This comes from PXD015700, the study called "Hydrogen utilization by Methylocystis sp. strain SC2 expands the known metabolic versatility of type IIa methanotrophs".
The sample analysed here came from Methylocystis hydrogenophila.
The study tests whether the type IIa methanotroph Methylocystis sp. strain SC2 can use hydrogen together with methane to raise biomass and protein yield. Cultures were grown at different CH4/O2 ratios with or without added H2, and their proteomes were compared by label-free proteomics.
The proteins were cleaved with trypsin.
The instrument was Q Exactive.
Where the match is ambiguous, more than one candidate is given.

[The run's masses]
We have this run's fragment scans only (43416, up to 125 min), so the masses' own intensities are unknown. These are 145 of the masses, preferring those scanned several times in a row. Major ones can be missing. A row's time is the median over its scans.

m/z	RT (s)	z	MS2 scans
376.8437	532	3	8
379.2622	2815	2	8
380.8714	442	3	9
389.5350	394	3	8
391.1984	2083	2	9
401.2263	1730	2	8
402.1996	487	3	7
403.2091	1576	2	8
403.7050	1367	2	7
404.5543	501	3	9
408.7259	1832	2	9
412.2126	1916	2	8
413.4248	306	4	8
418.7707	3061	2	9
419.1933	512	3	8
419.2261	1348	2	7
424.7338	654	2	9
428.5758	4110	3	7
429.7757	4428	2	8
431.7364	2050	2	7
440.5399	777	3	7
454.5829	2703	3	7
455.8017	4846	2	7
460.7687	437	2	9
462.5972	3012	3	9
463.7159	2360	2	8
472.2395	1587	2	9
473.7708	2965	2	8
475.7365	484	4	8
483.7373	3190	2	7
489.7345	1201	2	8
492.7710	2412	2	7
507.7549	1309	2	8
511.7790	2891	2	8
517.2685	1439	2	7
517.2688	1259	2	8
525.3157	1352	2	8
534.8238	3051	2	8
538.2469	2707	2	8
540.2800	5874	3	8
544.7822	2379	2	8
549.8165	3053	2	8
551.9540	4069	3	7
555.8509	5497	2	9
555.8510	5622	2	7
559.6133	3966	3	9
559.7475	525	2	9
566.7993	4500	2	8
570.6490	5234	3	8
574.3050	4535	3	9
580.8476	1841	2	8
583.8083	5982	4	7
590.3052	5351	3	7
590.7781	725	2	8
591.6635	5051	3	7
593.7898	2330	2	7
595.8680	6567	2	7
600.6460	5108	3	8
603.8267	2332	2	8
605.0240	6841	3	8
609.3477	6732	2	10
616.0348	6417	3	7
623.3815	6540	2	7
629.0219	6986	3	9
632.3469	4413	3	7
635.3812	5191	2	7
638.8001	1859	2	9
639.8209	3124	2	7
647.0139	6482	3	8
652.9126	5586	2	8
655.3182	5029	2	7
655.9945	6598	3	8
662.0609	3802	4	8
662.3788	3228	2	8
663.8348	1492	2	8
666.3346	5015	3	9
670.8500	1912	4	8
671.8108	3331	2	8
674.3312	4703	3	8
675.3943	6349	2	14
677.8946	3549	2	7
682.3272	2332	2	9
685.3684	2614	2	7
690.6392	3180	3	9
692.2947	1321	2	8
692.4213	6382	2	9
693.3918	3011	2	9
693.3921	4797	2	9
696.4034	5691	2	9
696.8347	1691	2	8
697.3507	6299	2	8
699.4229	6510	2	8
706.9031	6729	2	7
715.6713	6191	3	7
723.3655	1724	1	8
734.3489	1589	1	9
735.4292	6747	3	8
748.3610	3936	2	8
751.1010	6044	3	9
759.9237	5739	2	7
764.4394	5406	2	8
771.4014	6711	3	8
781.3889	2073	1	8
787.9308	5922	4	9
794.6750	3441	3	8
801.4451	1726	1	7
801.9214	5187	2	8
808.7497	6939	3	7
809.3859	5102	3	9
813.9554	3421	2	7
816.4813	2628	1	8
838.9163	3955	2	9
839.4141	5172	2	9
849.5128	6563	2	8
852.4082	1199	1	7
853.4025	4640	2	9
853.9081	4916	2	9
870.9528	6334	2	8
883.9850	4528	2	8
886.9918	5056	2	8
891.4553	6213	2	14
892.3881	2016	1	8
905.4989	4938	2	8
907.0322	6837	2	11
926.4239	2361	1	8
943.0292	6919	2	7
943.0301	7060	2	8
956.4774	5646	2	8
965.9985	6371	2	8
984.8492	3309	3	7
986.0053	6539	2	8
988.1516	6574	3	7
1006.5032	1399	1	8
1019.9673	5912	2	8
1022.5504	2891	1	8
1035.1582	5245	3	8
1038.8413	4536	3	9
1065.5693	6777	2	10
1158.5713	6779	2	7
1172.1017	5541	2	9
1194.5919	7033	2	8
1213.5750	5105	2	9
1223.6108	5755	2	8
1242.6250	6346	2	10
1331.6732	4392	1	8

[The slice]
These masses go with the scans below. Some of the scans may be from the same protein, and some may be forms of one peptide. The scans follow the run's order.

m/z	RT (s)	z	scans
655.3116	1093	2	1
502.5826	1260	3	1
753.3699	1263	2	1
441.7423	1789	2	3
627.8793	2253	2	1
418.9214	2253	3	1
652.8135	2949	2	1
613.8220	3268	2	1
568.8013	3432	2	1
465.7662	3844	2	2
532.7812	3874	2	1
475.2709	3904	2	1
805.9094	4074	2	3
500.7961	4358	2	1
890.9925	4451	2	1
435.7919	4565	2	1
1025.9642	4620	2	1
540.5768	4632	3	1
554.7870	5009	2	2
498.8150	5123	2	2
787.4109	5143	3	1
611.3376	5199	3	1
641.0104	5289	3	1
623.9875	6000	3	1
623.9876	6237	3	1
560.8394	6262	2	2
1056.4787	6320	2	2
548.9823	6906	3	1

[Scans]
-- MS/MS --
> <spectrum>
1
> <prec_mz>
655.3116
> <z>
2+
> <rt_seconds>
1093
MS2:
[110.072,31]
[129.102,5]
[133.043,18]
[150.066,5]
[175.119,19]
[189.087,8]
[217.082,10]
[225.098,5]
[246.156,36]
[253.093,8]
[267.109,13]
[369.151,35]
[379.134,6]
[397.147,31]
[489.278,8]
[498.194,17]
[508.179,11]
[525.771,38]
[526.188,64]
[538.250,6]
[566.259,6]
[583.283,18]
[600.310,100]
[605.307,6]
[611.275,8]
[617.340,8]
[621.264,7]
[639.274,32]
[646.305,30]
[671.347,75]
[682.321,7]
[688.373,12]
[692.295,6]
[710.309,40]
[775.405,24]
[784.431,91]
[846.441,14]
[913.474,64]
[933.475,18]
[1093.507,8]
Peak labels: nothing assigned
Best match: no confident match

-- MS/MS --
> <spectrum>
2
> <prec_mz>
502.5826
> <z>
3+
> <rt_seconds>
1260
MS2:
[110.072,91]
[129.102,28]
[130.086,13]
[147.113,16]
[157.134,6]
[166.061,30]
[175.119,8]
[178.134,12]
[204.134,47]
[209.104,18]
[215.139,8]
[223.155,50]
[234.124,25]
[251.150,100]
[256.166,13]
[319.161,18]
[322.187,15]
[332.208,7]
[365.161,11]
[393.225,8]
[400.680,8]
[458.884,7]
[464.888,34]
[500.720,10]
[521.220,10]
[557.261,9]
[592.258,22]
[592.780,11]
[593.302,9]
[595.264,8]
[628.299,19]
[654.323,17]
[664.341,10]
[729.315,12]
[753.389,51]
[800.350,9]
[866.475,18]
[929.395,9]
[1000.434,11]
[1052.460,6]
Peak labels: 110.072: Imm-H, 129.102: y(1)-H2O, 130.086: y(1)-NH3, 147.113: y(1), 204.134: y(2), 209.104: HA internal, 223.155: a(2), 251.150: b(2), 256.166: AAL internal, 319.161: y(3), 322.187: b(3), 365.161: y(7)++, 393.225: b(4), 400.680: y(8)++, 464.888: y(14)+++, 500.720: y(10)++, 521.220: y(5), 557.261: y(11)++, 592.258: y(6), 592.780: y(12)++, 628.299: y(13)++, 729.315: y(7), 800.350: y(8), 929.395: y(9), 1000.434: y(10)
Best match: LHAALAEAHASDDGK
Estimated probability: 0.99
Protein: TIGR01620 family protein (F7D13_15405, A0ABX6ELB0, Methylocystis rosea)

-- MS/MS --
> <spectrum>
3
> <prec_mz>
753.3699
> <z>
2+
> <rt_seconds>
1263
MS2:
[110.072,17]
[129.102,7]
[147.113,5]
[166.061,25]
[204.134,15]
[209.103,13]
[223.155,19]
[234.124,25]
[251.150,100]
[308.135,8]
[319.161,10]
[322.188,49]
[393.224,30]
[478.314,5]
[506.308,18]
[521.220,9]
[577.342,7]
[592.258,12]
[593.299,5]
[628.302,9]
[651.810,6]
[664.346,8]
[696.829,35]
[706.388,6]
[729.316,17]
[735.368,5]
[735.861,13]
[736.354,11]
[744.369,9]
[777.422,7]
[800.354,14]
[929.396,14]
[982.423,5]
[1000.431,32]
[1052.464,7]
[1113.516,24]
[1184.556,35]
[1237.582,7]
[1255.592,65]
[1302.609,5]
Same neutral mass as scan 2, in a different charge state and at about the same time. The peaks in common include that scan's y(3), y(5), y(6), y(7), y(8), y(9), y(10) and y(13)++.
Peak labels: 110.072: Imm-H, 129.102: y(1)-H2O, 147.113: y(1), 204.134: y(2), 209.103: HA internal, 223.155: a(2), 251.150: b(2), 319.161: y(3), 322.188: b(3), 393.224: b(4), 478.314: a(5), 506.308: b(5), 521.220: y(5), 577.342: b(6), 592.258: y(6), 628.302: y(13)++, 651.810: b(13)++, 696.829: y(14)++, 706.388: b(7), 729.316: y(7), 744.369: precursor-H2O++, 777.422: b(8), 800.354: y(8), 929.396: y(9), 982.423: y(10)-H2O, 1000.431: y(10), 1113.516: y(11), 1184.556: y(12), 1237.582: y(13)-H2O, 1255.592: y(13), 1302.609: b(13)
Best match: LHAALAEAHASDDGK
Estimated probability: 0.99
Protein: TIGR01620 family protein (F7D13_15405, A0ABX6ELB0, Methylocystis rosea)

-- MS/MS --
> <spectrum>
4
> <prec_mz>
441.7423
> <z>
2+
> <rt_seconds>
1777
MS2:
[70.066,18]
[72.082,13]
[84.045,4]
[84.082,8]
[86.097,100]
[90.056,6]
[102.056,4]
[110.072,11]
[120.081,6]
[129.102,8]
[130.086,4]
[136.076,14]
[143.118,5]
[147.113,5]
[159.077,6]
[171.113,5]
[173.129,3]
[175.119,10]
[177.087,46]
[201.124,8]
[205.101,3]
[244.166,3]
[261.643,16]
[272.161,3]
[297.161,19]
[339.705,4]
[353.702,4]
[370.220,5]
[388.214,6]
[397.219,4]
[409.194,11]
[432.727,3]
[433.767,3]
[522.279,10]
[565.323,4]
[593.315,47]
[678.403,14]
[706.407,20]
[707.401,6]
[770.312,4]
Peak labels: nothing assigned
Best match: no peptide assigned

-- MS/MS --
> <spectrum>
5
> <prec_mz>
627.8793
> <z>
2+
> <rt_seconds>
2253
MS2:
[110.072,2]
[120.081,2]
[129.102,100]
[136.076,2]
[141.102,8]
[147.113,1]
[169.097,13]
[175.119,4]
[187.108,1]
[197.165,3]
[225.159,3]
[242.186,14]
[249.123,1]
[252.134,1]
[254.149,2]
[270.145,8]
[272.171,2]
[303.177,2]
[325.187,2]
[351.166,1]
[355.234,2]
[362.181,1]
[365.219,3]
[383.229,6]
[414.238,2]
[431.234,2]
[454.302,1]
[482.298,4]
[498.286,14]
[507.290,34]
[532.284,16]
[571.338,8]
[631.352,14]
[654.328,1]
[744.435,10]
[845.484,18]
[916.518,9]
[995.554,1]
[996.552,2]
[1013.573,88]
Peak labels: 141.102: PA-CO internal, 169.097: PA internal, 175.119: y(1), 225.159: b(2)-NH3, 242.186: b(2), 252.134: PAT-H2O internal, 270.145: PAT internal, 303.177: y(3), 383.229: PATL internal, 414.238: y(8)-H2O++, 431.234: y(4), 482.298: PATLV internal, 498.286: y(10)-H2O++, 507.290: y(10)++, 532.284: y(5), 571.338: y(11)++, 631.352: y(6), 744.435: y(7), 845.484: y(8), 916.518: y(9), 995.554: y(10)-H2O, 996.552: y(10)-NH3, 1013.573: y(10)
Best match: LKPATLVTQAGR
Estimated probability: 0.99
Protein: Cystathionine beta-lyase (metC, A0ABX6EDY7, Methylocystis rosea)

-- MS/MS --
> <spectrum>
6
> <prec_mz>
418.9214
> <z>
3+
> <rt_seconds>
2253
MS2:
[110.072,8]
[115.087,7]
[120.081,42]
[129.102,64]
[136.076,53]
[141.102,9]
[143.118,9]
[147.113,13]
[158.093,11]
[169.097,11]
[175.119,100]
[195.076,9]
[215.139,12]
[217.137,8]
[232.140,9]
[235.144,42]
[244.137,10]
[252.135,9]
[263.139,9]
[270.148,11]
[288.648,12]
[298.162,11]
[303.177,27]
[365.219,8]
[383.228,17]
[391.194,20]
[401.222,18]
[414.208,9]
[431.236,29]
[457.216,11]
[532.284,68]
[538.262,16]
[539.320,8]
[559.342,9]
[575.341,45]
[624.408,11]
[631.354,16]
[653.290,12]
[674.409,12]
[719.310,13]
Same neutral mass as scan 5, at another charge and at about the same time. Shared peaks include scan 5's y(1), y(3), y(4), y(5) and y(6).
Peak labels: 158.093: y(1)-NH3, 175.119: y(1), 232.140: y(2), 303.177: y(3), 383.228: PATL internal, 414.208: y(4)-NH3, 431.236: y(4), 532.284: y(5), 624.408: b(6), 631.354: y(6)
Best match: LKPATLVTQAGR
Estimated probability: 0.99
Protein: Cystathionine beta-lyase (metC, A0ABX6EDY7, Methylocystis rosea)

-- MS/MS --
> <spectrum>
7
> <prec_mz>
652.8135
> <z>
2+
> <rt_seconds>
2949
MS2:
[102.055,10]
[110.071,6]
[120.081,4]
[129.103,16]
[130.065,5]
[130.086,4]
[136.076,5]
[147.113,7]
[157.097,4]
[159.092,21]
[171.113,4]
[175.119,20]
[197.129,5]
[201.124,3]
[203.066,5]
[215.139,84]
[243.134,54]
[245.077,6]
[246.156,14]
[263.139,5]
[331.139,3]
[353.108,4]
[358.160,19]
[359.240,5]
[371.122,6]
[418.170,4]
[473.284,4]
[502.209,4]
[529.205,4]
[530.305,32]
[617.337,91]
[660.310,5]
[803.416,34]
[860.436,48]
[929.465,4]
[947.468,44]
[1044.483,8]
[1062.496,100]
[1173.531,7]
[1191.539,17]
Peak labels: 102.055: Imm-E, 159.092: Imm-W, 175.119: y(1), 203.066: DS internal, 215.139: a(2), 243.134: b(2), 245.077: ED internal, 246.156: y(2), 331.139: SGW internal, 358.160: b(3), 359.240: y(3), 418.170: SGWS internal, 473.284: y(4), 502.209: b(5), 530.305: y(5), 617.337: y(6), 803.416: y(7), 860.436: y(8), 929.465: y(9)-H2O, 947.468: y(9), 1044.483: y(10)-H2O, 1062.496: y(10), 1173.531: y(11)-H2O, 1191.539: y(11)
Best match: LEDSGWSGNLAR
Estimated probability: 0.99
Protein: Double-GTPase 2 domain-containing protein (F7D13_06230, A0ABX6EFU6, Methylocystis rosea)

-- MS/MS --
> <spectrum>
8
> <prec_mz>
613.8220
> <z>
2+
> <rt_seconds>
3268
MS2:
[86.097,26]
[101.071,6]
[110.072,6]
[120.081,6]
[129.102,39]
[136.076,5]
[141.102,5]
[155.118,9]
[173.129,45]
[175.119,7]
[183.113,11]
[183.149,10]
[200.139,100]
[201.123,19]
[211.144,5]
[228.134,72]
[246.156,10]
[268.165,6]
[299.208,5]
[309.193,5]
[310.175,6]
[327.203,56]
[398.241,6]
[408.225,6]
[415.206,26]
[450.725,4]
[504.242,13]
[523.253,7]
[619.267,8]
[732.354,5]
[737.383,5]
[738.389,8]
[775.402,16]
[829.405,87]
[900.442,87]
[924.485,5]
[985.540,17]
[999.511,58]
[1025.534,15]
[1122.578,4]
Peak labels: 86.097: Imm-L/I, 175.119: y(1), 183.149: PL-CO internal, 200.139: a(2), 211.144: PL internal, 228.134: b(2), 246.156: y(2), 268.165: VAP internal, 299.208: a(3), 309.193: b(3)-H2O, 310.175: b(3)-NH3, 327.203: b(3), 398.241: b(4), 415.206: y(7)++, 450.725: y(8)++, 504.242: y(4), 619.267: y(5), 732.354: y(6), 829.405: y(7), 900.442: y(8), 999.511: y(9)
Best match: NLVAPLDEEAR
Estimated probability: 0.99
Protein: TIGR01620 family protein (F7D13_15405, A0ABX6ELB0, Methylocystis rosea)

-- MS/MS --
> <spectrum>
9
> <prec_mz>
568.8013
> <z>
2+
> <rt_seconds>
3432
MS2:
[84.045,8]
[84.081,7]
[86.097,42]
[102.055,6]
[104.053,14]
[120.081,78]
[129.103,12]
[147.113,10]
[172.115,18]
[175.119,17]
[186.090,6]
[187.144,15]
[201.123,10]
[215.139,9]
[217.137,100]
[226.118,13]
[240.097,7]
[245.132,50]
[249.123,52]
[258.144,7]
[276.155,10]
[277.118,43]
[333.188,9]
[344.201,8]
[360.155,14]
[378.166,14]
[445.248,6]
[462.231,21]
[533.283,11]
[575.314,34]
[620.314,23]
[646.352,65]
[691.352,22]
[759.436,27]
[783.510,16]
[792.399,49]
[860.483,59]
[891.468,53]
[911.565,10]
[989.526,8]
Peak labels: 84.045: Imm-E-H2O, 86.097: Imm-L/I, 102.055: Imm-E, 120.081: Imm-F, 175.119: y(1), 187.144: TL-CO internal, 215.139: TL internal, 249.123: a(2), 277.118: b(2), 333.188: y(3), 360.155: b(3)-H2O, 378.166: b(3), 462.231: y(4), 575.314: y(5), 646.352: y(6), 759.436: y(7), 860.483: y(8), 989.526: y(9)
Best match: FETLAIEASR
Estimated probability: 0.99
Protein: Protein-L-isoaspartate O-methyltransferase (F7D13_01205, A0ABX6ECV4, Methylocystis rosea)
Probably co-isolated: MIVTASGGPFR (2+, m/z 568.30): 245.132: b(2), 344.201: b(3), 445.248: b(4), 533.283: y(5), 620.314: y(6), 691.352: y(7), 792.399: y(8), 891.468: y(9)

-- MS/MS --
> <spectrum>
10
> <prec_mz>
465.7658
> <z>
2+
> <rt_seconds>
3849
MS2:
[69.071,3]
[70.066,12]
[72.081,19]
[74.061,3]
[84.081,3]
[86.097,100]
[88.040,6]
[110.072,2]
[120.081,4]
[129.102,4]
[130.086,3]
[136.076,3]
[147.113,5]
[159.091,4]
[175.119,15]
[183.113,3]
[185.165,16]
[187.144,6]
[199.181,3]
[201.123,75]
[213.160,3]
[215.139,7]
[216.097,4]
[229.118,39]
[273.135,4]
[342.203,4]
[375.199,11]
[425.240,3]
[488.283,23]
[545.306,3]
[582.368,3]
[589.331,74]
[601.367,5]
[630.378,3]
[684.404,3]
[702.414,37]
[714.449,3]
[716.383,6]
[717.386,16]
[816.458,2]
Peak labels: 74.061: Imm-T, 86.097: Imm-L/I, 88.040: a(1), 175.119: y(1), 187.144: IT-CO internal, 201.123: a(2), 215.139: IT internal, 229.118: b(2), 342.203: b(3), 375.199: y(3), 425.240: b(4)-H2O, 488.283: y(4), 589.331: y(5), 684.404: y(6)-H2O, 702.414: y(6)
Best match: DLITLAER
Estimated probability: 0.99
Protein: TIGR01620 family protein (F7D13_15405, A0ABX6ELB0, Methylocystis rosea)

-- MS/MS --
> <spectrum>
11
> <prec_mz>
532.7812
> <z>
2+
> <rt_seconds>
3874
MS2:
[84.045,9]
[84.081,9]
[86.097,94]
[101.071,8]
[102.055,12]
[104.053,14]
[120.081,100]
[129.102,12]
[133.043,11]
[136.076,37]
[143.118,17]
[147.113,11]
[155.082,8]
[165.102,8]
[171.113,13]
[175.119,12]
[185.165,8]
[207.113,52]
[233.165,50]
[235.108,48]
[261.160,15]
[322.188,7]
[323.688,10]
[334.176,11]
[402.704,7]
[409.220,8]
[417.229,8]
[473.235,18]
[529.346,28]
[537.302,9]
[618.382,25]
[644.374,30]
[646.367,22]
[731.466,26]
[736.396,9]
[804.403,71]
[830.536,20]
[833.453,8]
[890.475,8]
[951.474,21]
Peak labels: 86.097: Imm-L/I, 120.081: Imm-F, 133.043: Imm-C(cam), 143.118: GL-CO internal, 171.113: GL internal, 175.119: y(1), 233.165: a(2), 261.160: b(2), 402.704: y(7)++, 529.346: y(5), 644.374: y(6), 804.403: y(7), 951.474: y(8)
Best match: IFC[Carbamidomethyl]DGLLAR
Estimated probability: 0.99
Protein: Cystathionine beta-lyase (metC, A0ABX6EDY7, Methylocystis rosea)

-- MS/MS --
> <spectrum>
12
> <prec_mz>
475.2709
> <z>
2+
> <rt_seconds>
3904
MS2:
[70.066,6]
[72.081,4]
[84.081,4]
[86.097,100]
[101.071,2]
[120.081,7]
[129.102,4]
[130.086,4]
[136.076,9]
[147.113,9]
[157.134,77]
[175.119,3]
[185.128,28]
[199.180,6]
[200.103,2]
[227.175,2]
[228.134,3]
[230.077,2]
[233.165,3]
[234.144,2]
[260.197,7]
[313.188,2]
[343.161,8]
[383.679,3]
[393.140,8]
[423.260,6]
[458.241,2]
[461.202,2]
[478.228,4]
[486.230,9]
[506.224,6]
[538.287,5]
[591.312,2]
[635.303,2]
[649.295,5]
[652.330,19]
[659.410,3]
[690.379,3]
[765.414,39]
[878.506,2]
Peak labels: 84.081: Imm-K-NH3, 86.097: Imm-L/I, 129.102: y(1)-H2O, 130.086: y(1)-NH3, 136.076: Imm-Y, 147.113: y(1), 157.134: a(2), 185.128: b(2), 199.180: LL-CO internal, 227.175: LL internal, 228.134: LN internal, 230.077: ND internal, 260.197: y(2), 343.161: LND internal, 393.140: NDY internal, 423.260: y(3), 506.224: LNDY internal, 538.287: y(4), 635.303: y(5)-NH3, 652.330: y(5), 765.414: y(6), 878.506: y(7)
Best match: ALLNDYLK
Estimated probability: 0.99
Protein: TIGR01620 family protein (F7D13_15405, A0ABX6ELB0, Methylocystis rosea)

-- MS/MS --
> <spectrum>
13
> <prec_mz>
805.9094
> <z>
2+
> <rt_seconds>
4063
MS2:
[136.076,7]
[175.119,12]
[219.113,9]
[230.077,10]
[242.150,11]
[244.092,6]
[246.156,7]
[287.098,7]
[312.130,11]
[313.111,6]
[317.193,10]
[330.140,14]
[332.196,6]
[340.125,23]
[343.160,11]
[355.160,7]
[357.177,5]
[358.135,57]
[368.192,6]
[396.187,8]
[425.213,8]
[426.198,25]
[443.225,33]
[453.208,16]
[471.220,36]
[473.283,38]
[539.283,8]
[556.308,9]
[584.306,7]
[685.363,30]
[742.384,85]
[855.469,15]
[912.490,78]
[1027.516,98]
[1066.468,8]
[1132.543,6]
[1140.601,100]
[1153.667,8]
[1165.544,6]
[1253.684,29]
Peak labels: 175.119: y(1), 230.077: b(3), 242.150: GAI internal, 244.092: DGA internal, 246.156: y(2), 287.098: b(4), 317.193: y(3), 330.140: a(5), 340.125: b(5)-H2O, 343.160: DGLG internal, 357.177: DGAI internal, 358.135: b(5), 443.225: a(6), 453.208: b(6)-H2O, 471.220: b(6), 473.283: y(5), 556.308: a(7), 584.306: b(7), 685.363: y(7), 742.384: y(8), 855.469: y(9), 912.490: y(10), 1027.516: y(11), 1140.601: y(12), 1253.684: y(13)
Best match: GGDGAIIDGLGPDGVAAR
Estimated probability: 0.99
Protein: NADH-quinone oxidoreductase subunit L (EHO51_00580, A0A3G8M357, Methylocystis rosea)

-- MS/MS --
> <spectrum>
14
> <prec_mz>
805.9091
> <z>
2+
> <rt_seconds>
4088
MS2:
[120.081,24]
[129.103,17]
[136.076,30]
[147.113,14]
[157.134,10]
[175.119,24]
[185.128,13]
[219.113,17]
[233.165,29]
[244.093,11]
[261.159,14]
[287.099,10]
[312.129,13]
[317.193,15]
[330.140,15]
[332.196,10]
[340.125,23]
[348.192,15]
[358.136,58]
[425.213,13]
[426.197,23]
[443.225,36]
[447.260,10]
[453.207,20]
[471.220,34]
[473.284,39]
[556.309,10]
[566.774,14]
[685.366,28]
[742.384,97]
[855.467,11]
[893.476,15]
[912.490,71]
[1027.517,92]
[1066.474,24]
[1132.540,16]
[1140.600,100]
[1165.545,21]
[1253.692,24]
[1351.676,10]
The same precursor as scan 13 and at about the same time. Shared peaks include that scan's y(5), y(7), y(8), y(9), y(10), y(11), y(12) and y(13).
Peak labels: 157.134: AI-CO internal, 175.119: y(1), 185.128: AI internal, 244.093: DGA internal, 287.099: b(4), 317.193: y(3), 330.140: a(5), 340.125: b(5)-H2O, 358.136: b(5), 443.225: a(6), 453.207: b(6)-H2O, 471.220: b(6), 473.284: y(5), 685.366: y(7), 742.384: y(8), 855.467: y(9), 912.490: y(10), 1027.517: y(11), 1140.600: y(12), 1253.692: y(13)
Best match: GGDGAIIDGLGPDGVAAR
Estimated probability: 0.99
Protein: NADH-quinone oxidoreductase subunit L (EHO51_00580, A0A3G8M357, Methylocystis rosea)

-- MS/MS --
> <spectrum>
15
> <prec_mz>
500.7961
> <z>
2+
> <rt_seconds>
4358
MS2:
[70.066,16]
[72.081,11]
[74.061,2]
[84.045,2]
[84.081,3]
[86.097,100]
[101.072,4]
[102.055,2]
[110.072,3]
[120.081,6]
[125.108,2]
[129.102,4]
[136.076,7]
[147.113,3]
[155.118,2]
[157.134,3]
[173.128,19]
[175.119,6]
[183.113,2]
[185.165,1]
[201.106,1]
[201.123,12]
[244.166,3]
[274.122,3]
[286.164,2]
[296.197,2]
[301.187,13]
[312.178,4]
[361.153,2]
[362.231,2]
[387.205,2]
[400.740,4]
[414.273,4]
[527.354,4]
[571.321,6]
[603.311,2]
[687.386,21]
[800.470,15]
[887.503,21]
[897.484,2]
Peak labels: 70.066: Imm-P, 84.081: Imm-K-NH3, 86.097: Imm-L/I, 129.102: y(1)-H2O, 147.113: y(1), 173.128: a(2), 183.113: b(2)-H2O, 201.123: b(2), 244.166: y(2), 274.122: IC[Carbamidomethyl] internal, 296.197: b(3)-H2O, 301.187: y(3), 361.153: SIC[Carbamidomethyl] internal, 387.205: IC[Carbamidomethyl]L internal, 400.740: y(7)++, 414.273: y(4), 527.354: y(5), 687.386: y(6), 800.470: y(7), 887.503: y(8)
Best match: LSIC[Carbamidomethyl]LIGPK
Estimated probability: 0.99
Protein: Double-GTPase 2 domain-containing protein (F7D13_06230, A0ABX6EFU6, Methylocystis rosea)

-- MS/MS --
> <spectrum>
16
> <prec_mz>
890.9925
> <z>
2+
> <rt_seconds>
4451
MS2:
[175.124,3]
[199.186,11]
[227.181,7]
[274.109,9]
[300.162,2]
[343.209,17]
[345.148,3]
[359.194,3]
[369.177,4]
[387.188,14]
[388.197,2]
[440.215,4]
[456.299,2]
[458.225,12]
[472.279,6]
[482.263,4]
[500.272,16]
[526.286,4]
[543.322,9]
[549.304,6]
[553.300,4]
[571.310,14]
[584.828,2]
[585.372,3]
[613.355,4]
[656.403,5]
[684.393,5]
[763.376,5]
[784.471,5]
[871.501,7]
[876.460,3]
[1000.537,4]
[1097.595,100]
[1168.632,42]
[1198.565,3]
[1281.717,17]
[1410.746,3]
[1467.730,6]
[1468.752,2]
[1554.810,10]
Peak labels: 343.209: y(3), 387.188: ISGE internal, 472.279: a(5), 482.263: b(5)-H2O, 500.272: b(5), 543.322: y(5), 549.304: y(11)++, 613.355: b(6), 656.403: y(6), 684.393: b(7), 784.471: y(8), 871.501: y(9), 1000.537: y(10), 1097.595: y(11), 1168.632: y(12), 1281.717: y(13), 1410.746: y(14), 1554.810: y(16)
Best match: LISGEIAPESGAISIPAR
Estimated probability: 0.99
Protein: ABC-F family ATP-binding cassette domain-containing protein (F7D13_03410, A0ABX6EH03, Methylocystis rosea)

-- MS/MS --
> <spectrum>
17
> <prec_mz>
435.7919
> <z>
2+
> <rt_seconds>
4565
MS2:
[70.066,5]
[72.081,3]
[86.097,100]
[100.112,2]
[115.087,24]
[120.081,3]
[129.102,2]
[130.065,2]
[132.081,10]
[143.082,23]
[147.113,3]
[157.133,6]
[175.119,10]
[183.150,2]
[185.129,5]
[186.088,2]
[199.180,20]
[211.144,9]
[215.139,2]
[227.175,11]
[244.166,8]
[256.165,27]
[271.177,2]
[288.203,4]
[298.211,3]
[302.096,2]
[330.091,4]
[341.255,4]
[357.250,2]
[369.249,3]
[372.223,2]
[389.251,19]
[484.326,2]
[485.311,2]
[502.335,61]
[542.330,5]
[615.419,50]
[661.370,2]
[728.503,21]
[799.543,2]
Peak labels: 86.097: Imm-L/I, 115.087: a(2), 143.082: b(2), 157.133: AL-CO internal, 175.119: y(1), 185.129: AL internal, 199.180: LL-CO internal, 215.139: LT internal, 227.175: LL internal, 256.165: b(3), 271.177: y(2)-NH3, 288.203: y(2), 298.211: ALL internal, 341.255: a(4), 369.249: b(4), 372.223: y(3)-NH3, 389.251: y(3), 484.326: y(4)-H2O, 485.311: y(4)-NH3, 502.335: y(4), 615.419: y(5), 728.503: y(6), 799.543: y(7)
Best match: AALLLTLR
Estimated probability: 0.99
Protein: Protein-L-isoaspartate O-methyltransferase (F7D13_01205, A0ABX6ECV4, Methylocystis rosea)

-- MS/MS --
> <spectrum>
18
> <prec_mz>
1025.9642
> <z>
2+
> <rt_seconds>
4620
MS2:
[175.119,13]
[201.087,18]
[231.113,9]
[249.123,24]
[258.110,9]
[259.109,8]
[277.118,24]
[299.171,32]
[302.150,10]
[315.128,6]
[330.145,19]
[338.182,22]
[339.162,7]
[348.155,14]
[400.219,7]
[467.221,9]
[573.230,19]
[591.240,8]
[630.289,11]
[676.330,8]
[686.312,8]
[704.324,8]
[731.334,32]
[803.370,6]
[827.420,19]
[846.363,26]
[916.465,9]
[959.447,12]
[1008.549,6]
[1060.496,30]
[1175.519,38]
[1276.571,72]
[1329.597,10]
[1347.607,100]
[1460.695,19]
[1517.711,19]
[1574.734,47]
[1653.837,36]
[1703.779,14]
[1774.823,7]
Peak labels: 175.119: y(1), 201.087: AE internal, 249.123: a(2), 258.110: AEG internal, 259.109: b(2)-H2O, 277.118: b(2), 299.171: GGLA internal, 315.128: AEGG internal, 330.145: b(3)-H2O, 338.182: y(2), 348.155: b(3), 467.221: y(3), 573.230: b(6)-H2O, 591.240: b(6), 630.289: y(4), 676.330: a(7), 686.312: b(7)-H2O, 704.324: b(7), 731.334: y(5), 846.363: y(6), 959.447: y(7), 1060.496: y(8), 1175.519: y(9), 1276.571: y(10), 1329.597: y(11)-H2O, 1347.607: y(11), 1460.695: y(12), 1517.711: y(13), 1574.734: y(14), 1703.779: y(15), 1774.823: y(16)
Best match: EFAEGGLATDTLDTYEYR
Estimated probability: 0.99
Protein: Double-GTPase 2 domain-containing protein (F7D13_06230, A0ABX6EFU6, Methylocystis rosea)

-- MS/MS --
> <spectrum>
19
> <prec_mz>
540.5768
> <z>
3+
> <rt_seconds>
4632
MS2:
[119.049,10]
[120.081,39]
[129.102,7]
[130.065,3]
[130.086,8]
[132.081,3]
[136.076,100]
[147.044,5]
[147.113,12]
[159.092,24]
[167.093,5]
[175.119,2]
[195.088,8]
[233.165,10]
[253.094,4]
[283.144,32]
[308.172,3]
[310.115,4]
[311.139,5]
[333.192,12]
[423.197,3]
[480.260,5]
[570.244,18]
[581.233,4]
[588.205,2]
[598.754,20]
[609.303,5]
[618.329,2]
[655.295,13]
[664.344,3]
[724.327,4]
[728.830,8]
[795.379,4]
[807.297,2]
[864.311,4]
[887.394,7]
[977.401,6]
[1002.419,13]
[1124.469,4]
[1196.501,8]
Peak labels: 120.081: Imm-F, 129.102: y(1)-H2O, 130.086: y(1)-NH3, 136.076: Imm-Y, 147.113: y(1), 159.092: Imm-W, 167.093: GH-CO internal, 195.088: GH internal, 253.094: HD internal, 283.144: a(2), 308.172: IGH internal, 310.115: GHD internal, 311.139: b(2), 333.192: y(2), 423.197: IGHD internal, 480.260: y(3), 570.244: y(8)++, 598.754: y(9)++, 609.303: y(4), 655.295: y(10)++, 724.327: y(5), 728.830: y(11)++, 887.394: y(6), 1002.419: y(7), 1196.501: y(9)
Best match: YFIGHDYDEFWK
Estimated probability: 0.99
Protein: NADH-quinone oxidoreductase subunit L (EHO51_00580, A0A3G8M357, Methylocystis rosea)

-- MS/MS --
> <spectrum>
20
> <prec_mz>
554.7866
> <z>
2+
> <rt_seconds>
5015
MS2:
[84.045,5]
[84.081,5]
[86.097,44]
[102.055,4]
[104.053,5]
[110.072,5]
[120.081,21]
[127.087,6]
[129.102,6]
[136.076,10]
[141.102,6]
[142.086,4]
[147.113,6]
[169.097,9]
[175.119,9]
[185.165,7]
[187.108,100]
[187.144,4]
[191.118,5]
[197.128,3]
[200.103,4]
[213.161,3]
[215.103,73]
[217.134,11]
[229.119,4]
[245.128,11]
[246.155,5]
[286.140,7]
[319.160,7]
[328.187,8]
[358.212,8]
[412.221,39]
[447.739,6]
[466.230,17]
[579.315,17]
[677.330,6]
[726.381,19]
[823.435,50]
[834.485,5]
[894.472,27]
Peak labels: 84.081: Imm-K-NH3, 86.097: Imm-L/I, 120.081: Imm-F, 129.102: y(1)-H2O, 141.102: AP-CO internal, 147.113: y(1), 169.097: AP internal, 187.108: a(2), 215.103: b(2), 217.134: PF-CO internal, 245.128: PF internal, 286.140: b(3), 319.160: y(3), 358.212: PFL internal, 412.221: y(7)++, 447.739: y(8)++, 466.230: y(4), 579.315: y(5), 677.330: PFLFGD internal, 726.381: y(6), 823.435: y(7), 894.472: y(8)
Best match: DVAPFLFGDK
Estimated probability: 0.99
Protein: TIGR01620 family protein (F7D13_15405, A0ABX6ELB0, Methylocystis rosea)

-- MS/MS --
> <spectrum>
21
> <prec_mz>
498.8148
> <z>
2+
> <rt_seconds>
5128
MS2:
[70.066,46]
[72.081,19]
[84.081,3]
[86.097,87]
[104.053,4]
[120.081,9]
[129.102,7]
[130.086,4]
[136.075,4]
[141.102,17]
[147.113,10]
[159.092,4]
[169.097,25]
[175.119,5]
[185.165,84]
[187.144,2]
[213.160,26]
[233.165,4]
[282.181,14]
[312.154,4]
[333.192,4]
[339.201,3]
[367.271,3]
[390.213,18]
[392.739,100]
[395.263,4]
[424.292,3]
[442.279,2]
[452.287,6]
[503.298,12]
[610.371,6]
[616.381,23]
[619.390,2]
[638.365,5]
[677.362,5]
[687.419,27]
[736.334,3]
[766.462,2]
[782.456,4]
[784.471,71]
Peak labels: 70.066: Imm-P, 72.081: Imm-V, 84.081: Imm-K-NH3, 86.097: Imm-L/I, 129.102: y(1)-H2O, 130.086: y(1)-NH3, 141.102: PA-CO internal, 147.113: y(1), 159.092: Imm-W, 169.097: PA internal, 185.165: a(2), 213.160: b(2), 282.181: PAL internal, 333.192: y(2), 390.213: y(3), 392.739: y(7)++, 395.263: PALL internal, 452.287: PALLG internal, 503.298: y(4), 616.381: y(5), 638.365: PALLGW internal, 687.419: y(6), 784.471: y(7)
Best match: IVPALLGWK
Estimated probability: 0.99
Protein: Undecaprenyl-diphosphatase (uppP, A0A9W6GQ58, Methylocystis echinoides)

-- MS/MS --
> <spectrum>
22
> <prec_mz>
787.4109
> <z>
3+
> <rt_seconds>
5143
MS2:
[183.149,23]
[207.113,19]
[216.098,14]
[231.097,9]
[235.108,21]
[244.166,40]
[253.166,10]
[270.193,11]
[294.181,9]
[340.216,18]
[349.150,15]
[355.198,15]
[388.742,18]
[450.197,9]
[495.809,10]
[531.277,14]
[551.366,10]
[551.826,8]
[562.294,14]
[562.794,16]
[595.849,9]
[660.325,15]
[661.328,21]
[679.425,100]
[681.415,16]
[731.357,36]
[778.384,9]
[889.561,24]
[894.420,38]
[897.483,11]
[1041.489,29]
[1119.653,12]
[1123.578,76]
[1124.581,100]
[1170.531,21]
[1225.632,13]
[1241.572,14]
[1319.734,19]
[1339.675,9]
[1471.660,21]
Peak labels: 231.097: TE internal, 244.166: y(2), 253.166: b(2)-NH3, 270.193: b(2), 340.216: b(6)++, 355.198: y(3)-H2O, 388.742: b(7)++, 495.809: b(9)++, 531.277: y(5), 551.366: b(5), 595.849: b(11)++, 660.325: y(6), 679.425: b(6), 731.357: y(7), 889.561: b(8), 1041.489: y(9), 1119.653: b(10), 1170.531: y(10), 1241.572: y(11), 1319.734: b(12), 1471.660: y(13)
Best match: LRPALQPITEAEYFAESAEPK
Estimated probability: 0.98
Protein: Double-GTPase 2 domain-containing protein (F7D13_06230, A0ABX6EFU6, Methylocystis rosea)
Probably co-isolated: YANTPETDFFLVR (2+, m/z 786.89): 235.108: b(2), 349.150: b(3), 450.197: b(4), 897.483: y(7), 1123.578: y(9)

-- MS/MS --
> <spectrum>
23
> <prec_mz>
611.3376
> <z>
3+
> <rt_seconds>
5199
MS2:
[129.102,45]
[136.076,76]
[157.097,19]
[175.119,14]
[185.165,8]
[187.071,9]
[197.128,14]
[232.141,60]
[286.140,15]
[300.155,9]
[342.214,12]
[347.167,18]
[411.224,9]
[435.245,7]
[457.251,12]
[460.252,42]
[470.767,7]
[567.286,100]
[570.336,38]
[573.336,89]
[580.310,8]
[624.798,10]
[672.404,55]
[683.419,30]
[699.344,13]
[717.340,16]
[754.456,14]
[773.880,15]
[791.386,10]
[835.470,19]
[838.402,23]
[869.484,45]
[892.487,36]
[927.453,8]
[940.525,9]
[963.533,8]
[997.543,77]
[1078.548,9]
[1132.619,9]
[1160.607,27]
Peak labels: nothing assigned
Best match: no peptide assigned

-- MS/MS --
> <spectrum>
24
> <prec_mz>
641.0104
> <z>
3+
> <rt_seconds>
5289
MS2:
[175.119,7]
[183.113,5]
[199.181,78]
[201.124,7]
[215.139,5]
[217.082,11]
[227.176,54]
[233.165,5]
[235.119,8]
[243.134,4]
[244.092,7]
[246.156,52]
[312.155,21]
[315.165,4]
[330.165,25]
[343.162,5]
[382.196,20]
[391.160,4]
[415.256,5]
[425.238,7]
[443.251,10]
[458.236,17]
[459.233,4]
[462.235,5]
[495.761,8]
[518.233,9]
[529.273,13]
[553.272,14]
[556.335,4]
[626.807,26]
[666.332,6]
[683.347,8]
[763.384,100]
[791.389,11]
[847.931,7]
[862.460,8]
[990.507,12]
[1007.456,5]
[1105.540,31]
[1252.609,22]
Peak labels: nothing assigned
Best match: no confident match

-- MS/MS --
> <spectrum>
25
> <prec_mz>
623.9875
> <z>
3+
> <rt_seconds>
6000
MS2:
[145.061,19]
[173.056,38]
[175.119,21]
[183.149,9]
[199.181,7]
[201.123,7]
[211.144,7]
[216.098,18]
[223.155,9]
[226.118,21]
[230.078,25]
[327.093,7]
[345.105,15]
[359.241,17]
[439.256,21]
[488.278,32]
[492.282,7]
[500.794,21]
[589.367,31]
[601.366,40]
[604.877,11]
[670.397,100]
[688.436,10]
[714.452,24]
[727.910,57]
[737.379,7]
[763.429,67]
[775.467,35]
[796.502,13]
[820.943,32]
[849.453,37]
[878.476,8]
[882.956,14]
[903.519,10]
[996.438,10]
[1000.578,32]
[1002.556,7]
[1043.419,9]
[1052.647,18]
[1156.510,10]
Peak labels: 145.061: a(2), 173.056: b(2), 175.119: y(1), 226.118: PGA internal, 230.078: b(3), 327.093: b(4)-H2O, 345.105: b(4), 359.241: y(3), 488.278: y(4), 601.366: y(5), 604.877: y(11)++, 670.397: y(12)++, 714.452: y(6), 727.910: y(13)++, 763.429: y(14)++, 820.943: y(15)++, 849.453: y(16)++, 1043.419: b(11), 1052.647: y(10), 1156.510: b(12)
Best match: DGGDADMRPGALLLEALR
Estimated probability: 0.99
Protein: DUF1636 domain-containing protein (EHO51_14975, A0A3G8M7G2, Methylocystis rosea)

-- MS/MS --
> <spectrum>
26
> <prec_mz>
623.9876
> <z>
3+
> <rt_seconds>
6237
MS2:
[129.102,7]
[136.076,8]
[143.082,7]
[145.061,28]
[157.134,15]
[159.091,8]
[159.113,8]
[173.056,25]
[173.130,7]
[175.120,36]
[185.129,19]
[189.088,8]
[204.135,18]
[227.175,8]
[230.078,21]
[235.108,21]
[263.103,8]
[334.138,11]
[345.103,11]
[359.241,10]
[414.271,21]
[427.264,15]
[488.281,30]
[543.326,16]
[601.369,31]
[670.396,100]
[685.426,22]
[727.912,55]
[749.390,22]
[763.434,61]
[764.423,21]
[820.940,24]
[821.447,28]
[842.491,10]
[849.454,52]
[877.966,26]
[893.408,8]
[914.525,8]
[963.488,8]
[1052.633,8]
Same precursor as scan 25, but 4 min later. Shared peaks include that scan's y(4), y(5), y(10), y(12)++, y(13)++, y(14)++, y(15)++ and y(16)++.
Peak labels: 145.061: a(2), 157.134: AL-CO internal, 173.056: b(2), 175.120: y(1), 185.129: AL internal, 227.175: LL internal, 230.078: b(3), 345.103: b(4), 359.241: y(3), 414.271: y(7)++, 488.281: y(4), 601.369: y(5), 670.396: y(12)++, 727.912: y(13)++, 763.434: y(14)++, 820.940: y(15)++, 821.447: y(15)++ isotope, 849.454: y(16)++, 877.966: y(17)++, 1052.633: y(10)
Best match: DGGDADMRPGALLLEALR
Estimated probability: 0.99
Protein: DUF1636 domain-containing protein (EHO51_14975, A0A3G8M7G2, Methylocystis rosea)

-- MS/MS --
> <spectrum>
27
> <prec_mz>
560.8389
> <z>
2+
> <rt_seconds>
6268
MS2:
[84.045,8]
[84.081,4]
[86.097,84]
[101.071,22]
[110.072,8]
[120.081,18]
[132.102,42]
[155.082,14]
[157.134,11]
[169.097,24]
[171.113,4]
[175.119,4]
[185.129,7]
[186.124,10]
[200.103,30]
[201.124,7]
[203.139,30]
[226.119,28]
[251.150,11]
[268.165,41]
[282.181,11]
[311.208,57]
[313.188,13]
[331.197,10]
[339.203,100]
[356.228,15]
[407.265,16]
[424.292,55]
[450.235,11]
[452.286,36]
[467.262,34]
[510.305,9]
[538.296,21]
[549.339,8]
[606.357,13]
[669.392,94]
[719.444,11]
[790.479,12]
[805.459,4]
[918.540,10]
Peak labels: 84.045: Imm-Q-NH3, 86.097: Imm-L/I, 101.071: Imm-Q, 132.102: y(1), 155.082: GP internal, 169.097: PA internal, 171.113: b(2), 185.129: y(2)-H2O, 200.103: AQ internal, 203.139: y(2), 226.119: GPA internal, 268.165: b(3), 282.181: PAI internal, 311.208: a(4), 313.188: y(3)-H2O, 331.197: y(3), 339.203: b(4), 424.292: a(5), 452.286: b(5), 467.262: PGLAQ internal, 538.296: PGLAQA internal, 549.339: b(6), 606.357: b(7), 669.392: y(7), 719.444: b(8), 790.479: b(9), 918.540: b(10)
Best match: LGPAIPGLAQAL
Estimated probability: 0.99
Protein: Protein-L-isoaspartate O-methyltransferase (F7D13_01205, A0ABX6ECV4, Methylocystis rosea)

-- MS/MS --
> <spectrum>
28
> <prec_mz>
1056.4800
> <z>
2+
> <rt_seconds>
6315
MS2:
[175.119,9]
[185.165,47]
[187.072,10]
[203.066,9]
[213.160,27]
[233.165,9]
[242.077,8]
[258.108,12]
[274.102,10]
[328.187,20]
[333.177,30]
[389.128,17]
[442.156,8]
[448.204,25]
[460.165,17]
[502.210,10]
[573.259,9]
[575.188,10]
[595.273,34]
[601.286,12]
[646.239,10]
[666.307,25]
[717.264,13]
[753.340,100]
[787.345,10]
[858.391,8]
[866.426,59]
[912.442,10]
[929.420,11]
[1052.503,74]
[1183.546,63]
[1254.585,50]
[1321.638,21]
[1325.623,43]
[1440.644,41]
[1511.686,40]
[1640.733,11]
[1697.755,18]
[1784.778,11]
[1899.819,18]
Peak labels: nothing assigned
Best match: unknown

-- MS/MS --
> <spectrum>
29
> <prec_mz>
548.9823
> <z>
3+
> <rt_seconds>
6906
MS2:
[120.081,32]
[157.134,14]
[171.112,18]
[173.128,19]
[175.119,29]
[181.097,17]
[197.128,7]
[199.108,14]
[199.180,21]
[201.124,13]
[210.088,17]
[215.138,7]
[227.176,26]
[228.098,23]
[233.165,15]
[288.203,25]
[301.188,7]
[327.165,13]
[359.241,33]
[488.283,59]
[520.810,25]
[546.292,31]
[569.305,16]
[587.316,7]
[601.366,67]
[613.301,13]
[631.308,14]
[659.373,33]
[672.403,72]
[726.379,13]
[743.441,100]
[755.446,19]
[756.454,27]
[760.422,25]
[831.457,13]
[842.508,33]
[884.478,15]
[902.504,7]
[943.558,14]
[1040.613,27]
Peak labels: 120.081: Imm-F, 171.112: VA internal, 173.128: TV-CO internal, 175.119: y(1), 181.097: PT-H2O internal, 199.108: PT internal, 201.124: TV internal, 228.098: b(3)-H2O, 288.203: y(2), 301.188: y(5)++, 327.165: b(4)-H2O, 359.241: y(3), 488.283: y(4), 520.810: y(10)++, 587.316: b(6)-H2O, 601.366: y(5), 672.403: y(6), 743.441: y(7), 842.508: y(8), 902.504: b(9), 943.558: y(9), 1040.613: y(10)
Best match: GSTVLFPTVAALEALR
Estimated probability: 0.99
Protein: Cystathionine beta-lyase (metC, A0ABX6EDY7, Methylocystis rosea)

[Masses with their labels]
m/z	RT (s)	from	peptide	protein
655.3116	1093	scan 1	no label	-
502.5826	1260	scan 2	LHAALAEAHASDDGK	TIGR01620 family protein (A0ABX6ELB0)
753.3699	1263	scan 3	LHAALAEAHASDDGK	TIGR01620 family protein (A0ABX6ELB0)
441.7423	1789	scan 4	no label	-
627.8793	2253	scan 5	LKPATLVTQAGR	metC
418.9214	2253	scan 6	LKPATLVTQAGR	metC
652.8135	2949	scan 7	LEDSGWSGNLAR	Double-GTPase 2 domain-containing protein (A0ABX6EFU6)
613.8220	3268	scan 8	NLVAPLDEEAR	TIGR01620 family protein (A0ABX6ELB0)
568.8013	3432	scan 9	FETLAIEASR	Protein-L-isoaspartate O-methyltransferase (A0ABX6ECV4)
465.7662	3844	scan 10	DLITLAER	TIGR01620 family protein (A0ABX6ELB0)
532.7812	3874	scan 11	IFC[Carbamidomethyl]DGLLAR	metC
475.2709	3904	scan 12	ALLNDYLK	TIGR01620 family protein (A0ABX6ELB0)
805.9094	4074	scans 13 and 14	GGDGAIIDGLGPDGVAAR	NADH-quinone oxidoreductase subunit L (A0A3G8M357)
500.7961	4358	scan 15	LSIC[Carbamidomethyl]LIGPK	Double-GTPase 2 domain-containing protein (A0ABX6EFU6)
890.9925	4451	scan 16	LISGEIAPESGAISIPAR	ABC-F family ATP-binding cassette domain-containing protein (A0ABX6EH03)
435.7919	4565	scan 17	AALLLTLR	Protein-L-isoaspartate O-methyltransferase (A0ABX6ECV4)
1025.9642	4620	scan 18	EFAEGGLATDTLDTYEYR	Double-GTPase 2 domain-containing protein (A0ABX6EFU6)
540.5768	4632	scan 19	YFIGHDYDEFWK	NADH-quinone oxidoreductase subunit L (A0A3G8M357)
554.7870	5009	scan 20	DVAPFLFGDK	TIGR01620 family protein (A0ABX6ELB0)
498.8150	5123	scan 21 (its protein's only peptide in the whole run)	IVPALLGWK	uppP (rests on one peptide)
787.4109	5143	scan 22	LRPALQPITEAEYFAESAEPK	Double-GTPase 2 domain-containing protein (A0ABX6EFU6)
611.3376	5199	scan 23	no label	-
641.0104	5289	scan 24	no label	-
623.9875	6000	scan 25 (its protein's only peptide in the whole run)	DGGDADMRPGALLLEALR	DUF1636 domain-containing protein (A0A3G8M7G2) (rests on one peptide)
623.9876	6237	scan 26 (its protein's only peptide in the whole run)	DGGDADMRPGALLLEALR	DUF1636 domain-containing protein (A0A3G8M7G2) (rests on one peptide)
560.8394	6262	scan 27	LGPAIPGLAQAL	Protein-L-isoaspartate O-methyltransferase (A0ABX6ECV4)
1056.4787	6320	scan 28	no label	-
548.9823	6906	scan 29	GSTVLFPTVAALEALR	metC

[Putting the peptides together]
- Scans 2, 3, 8, 10, 12 and 20: 5 peptides of TIGR01620 family protein (F7D13_15405, A0ABX6ELB0, Methylocystis rosea). These scans cover residues 149-163, 187-194, 201-219 and 346-355 of its 358 residues.
- Scans 5, 6, 11 and 29: 3 peptides of Cystathionine beta-lyase (metC, A0ABX6EDY7, Methylocystis rosea). These scans cover residues 12-23, 39-54 and 119-127 of its 394 residues.
- Scans 7, 15, 18 and 22: 4 peptides of Double-GTPase 2 domain-containing protein (F7D13_06230, A0ABX6EFU6, Methylocystis rosea). These scans cover residues 5-13, 39-59, 77-94 and 162-173 of its 325 residues.
- Scans 9, 17 and 27: 3 peptides of Protein-L-isoaspartate O-methyltransferase (F7D13_01205, A0ABX6ECV4, Methylocystis rosea). These scans cover residues 18-25, 117-126 and 218-229 of its 229 residues.
- Scans 13, 14 and 19: 2 peptides of NADH-quinone oxidoreductase subunit L (EHO51_00580, A0A3G8M357, Methylocystis rosea). These scans cover residues 522-533 and 623-640 of its 680 residues.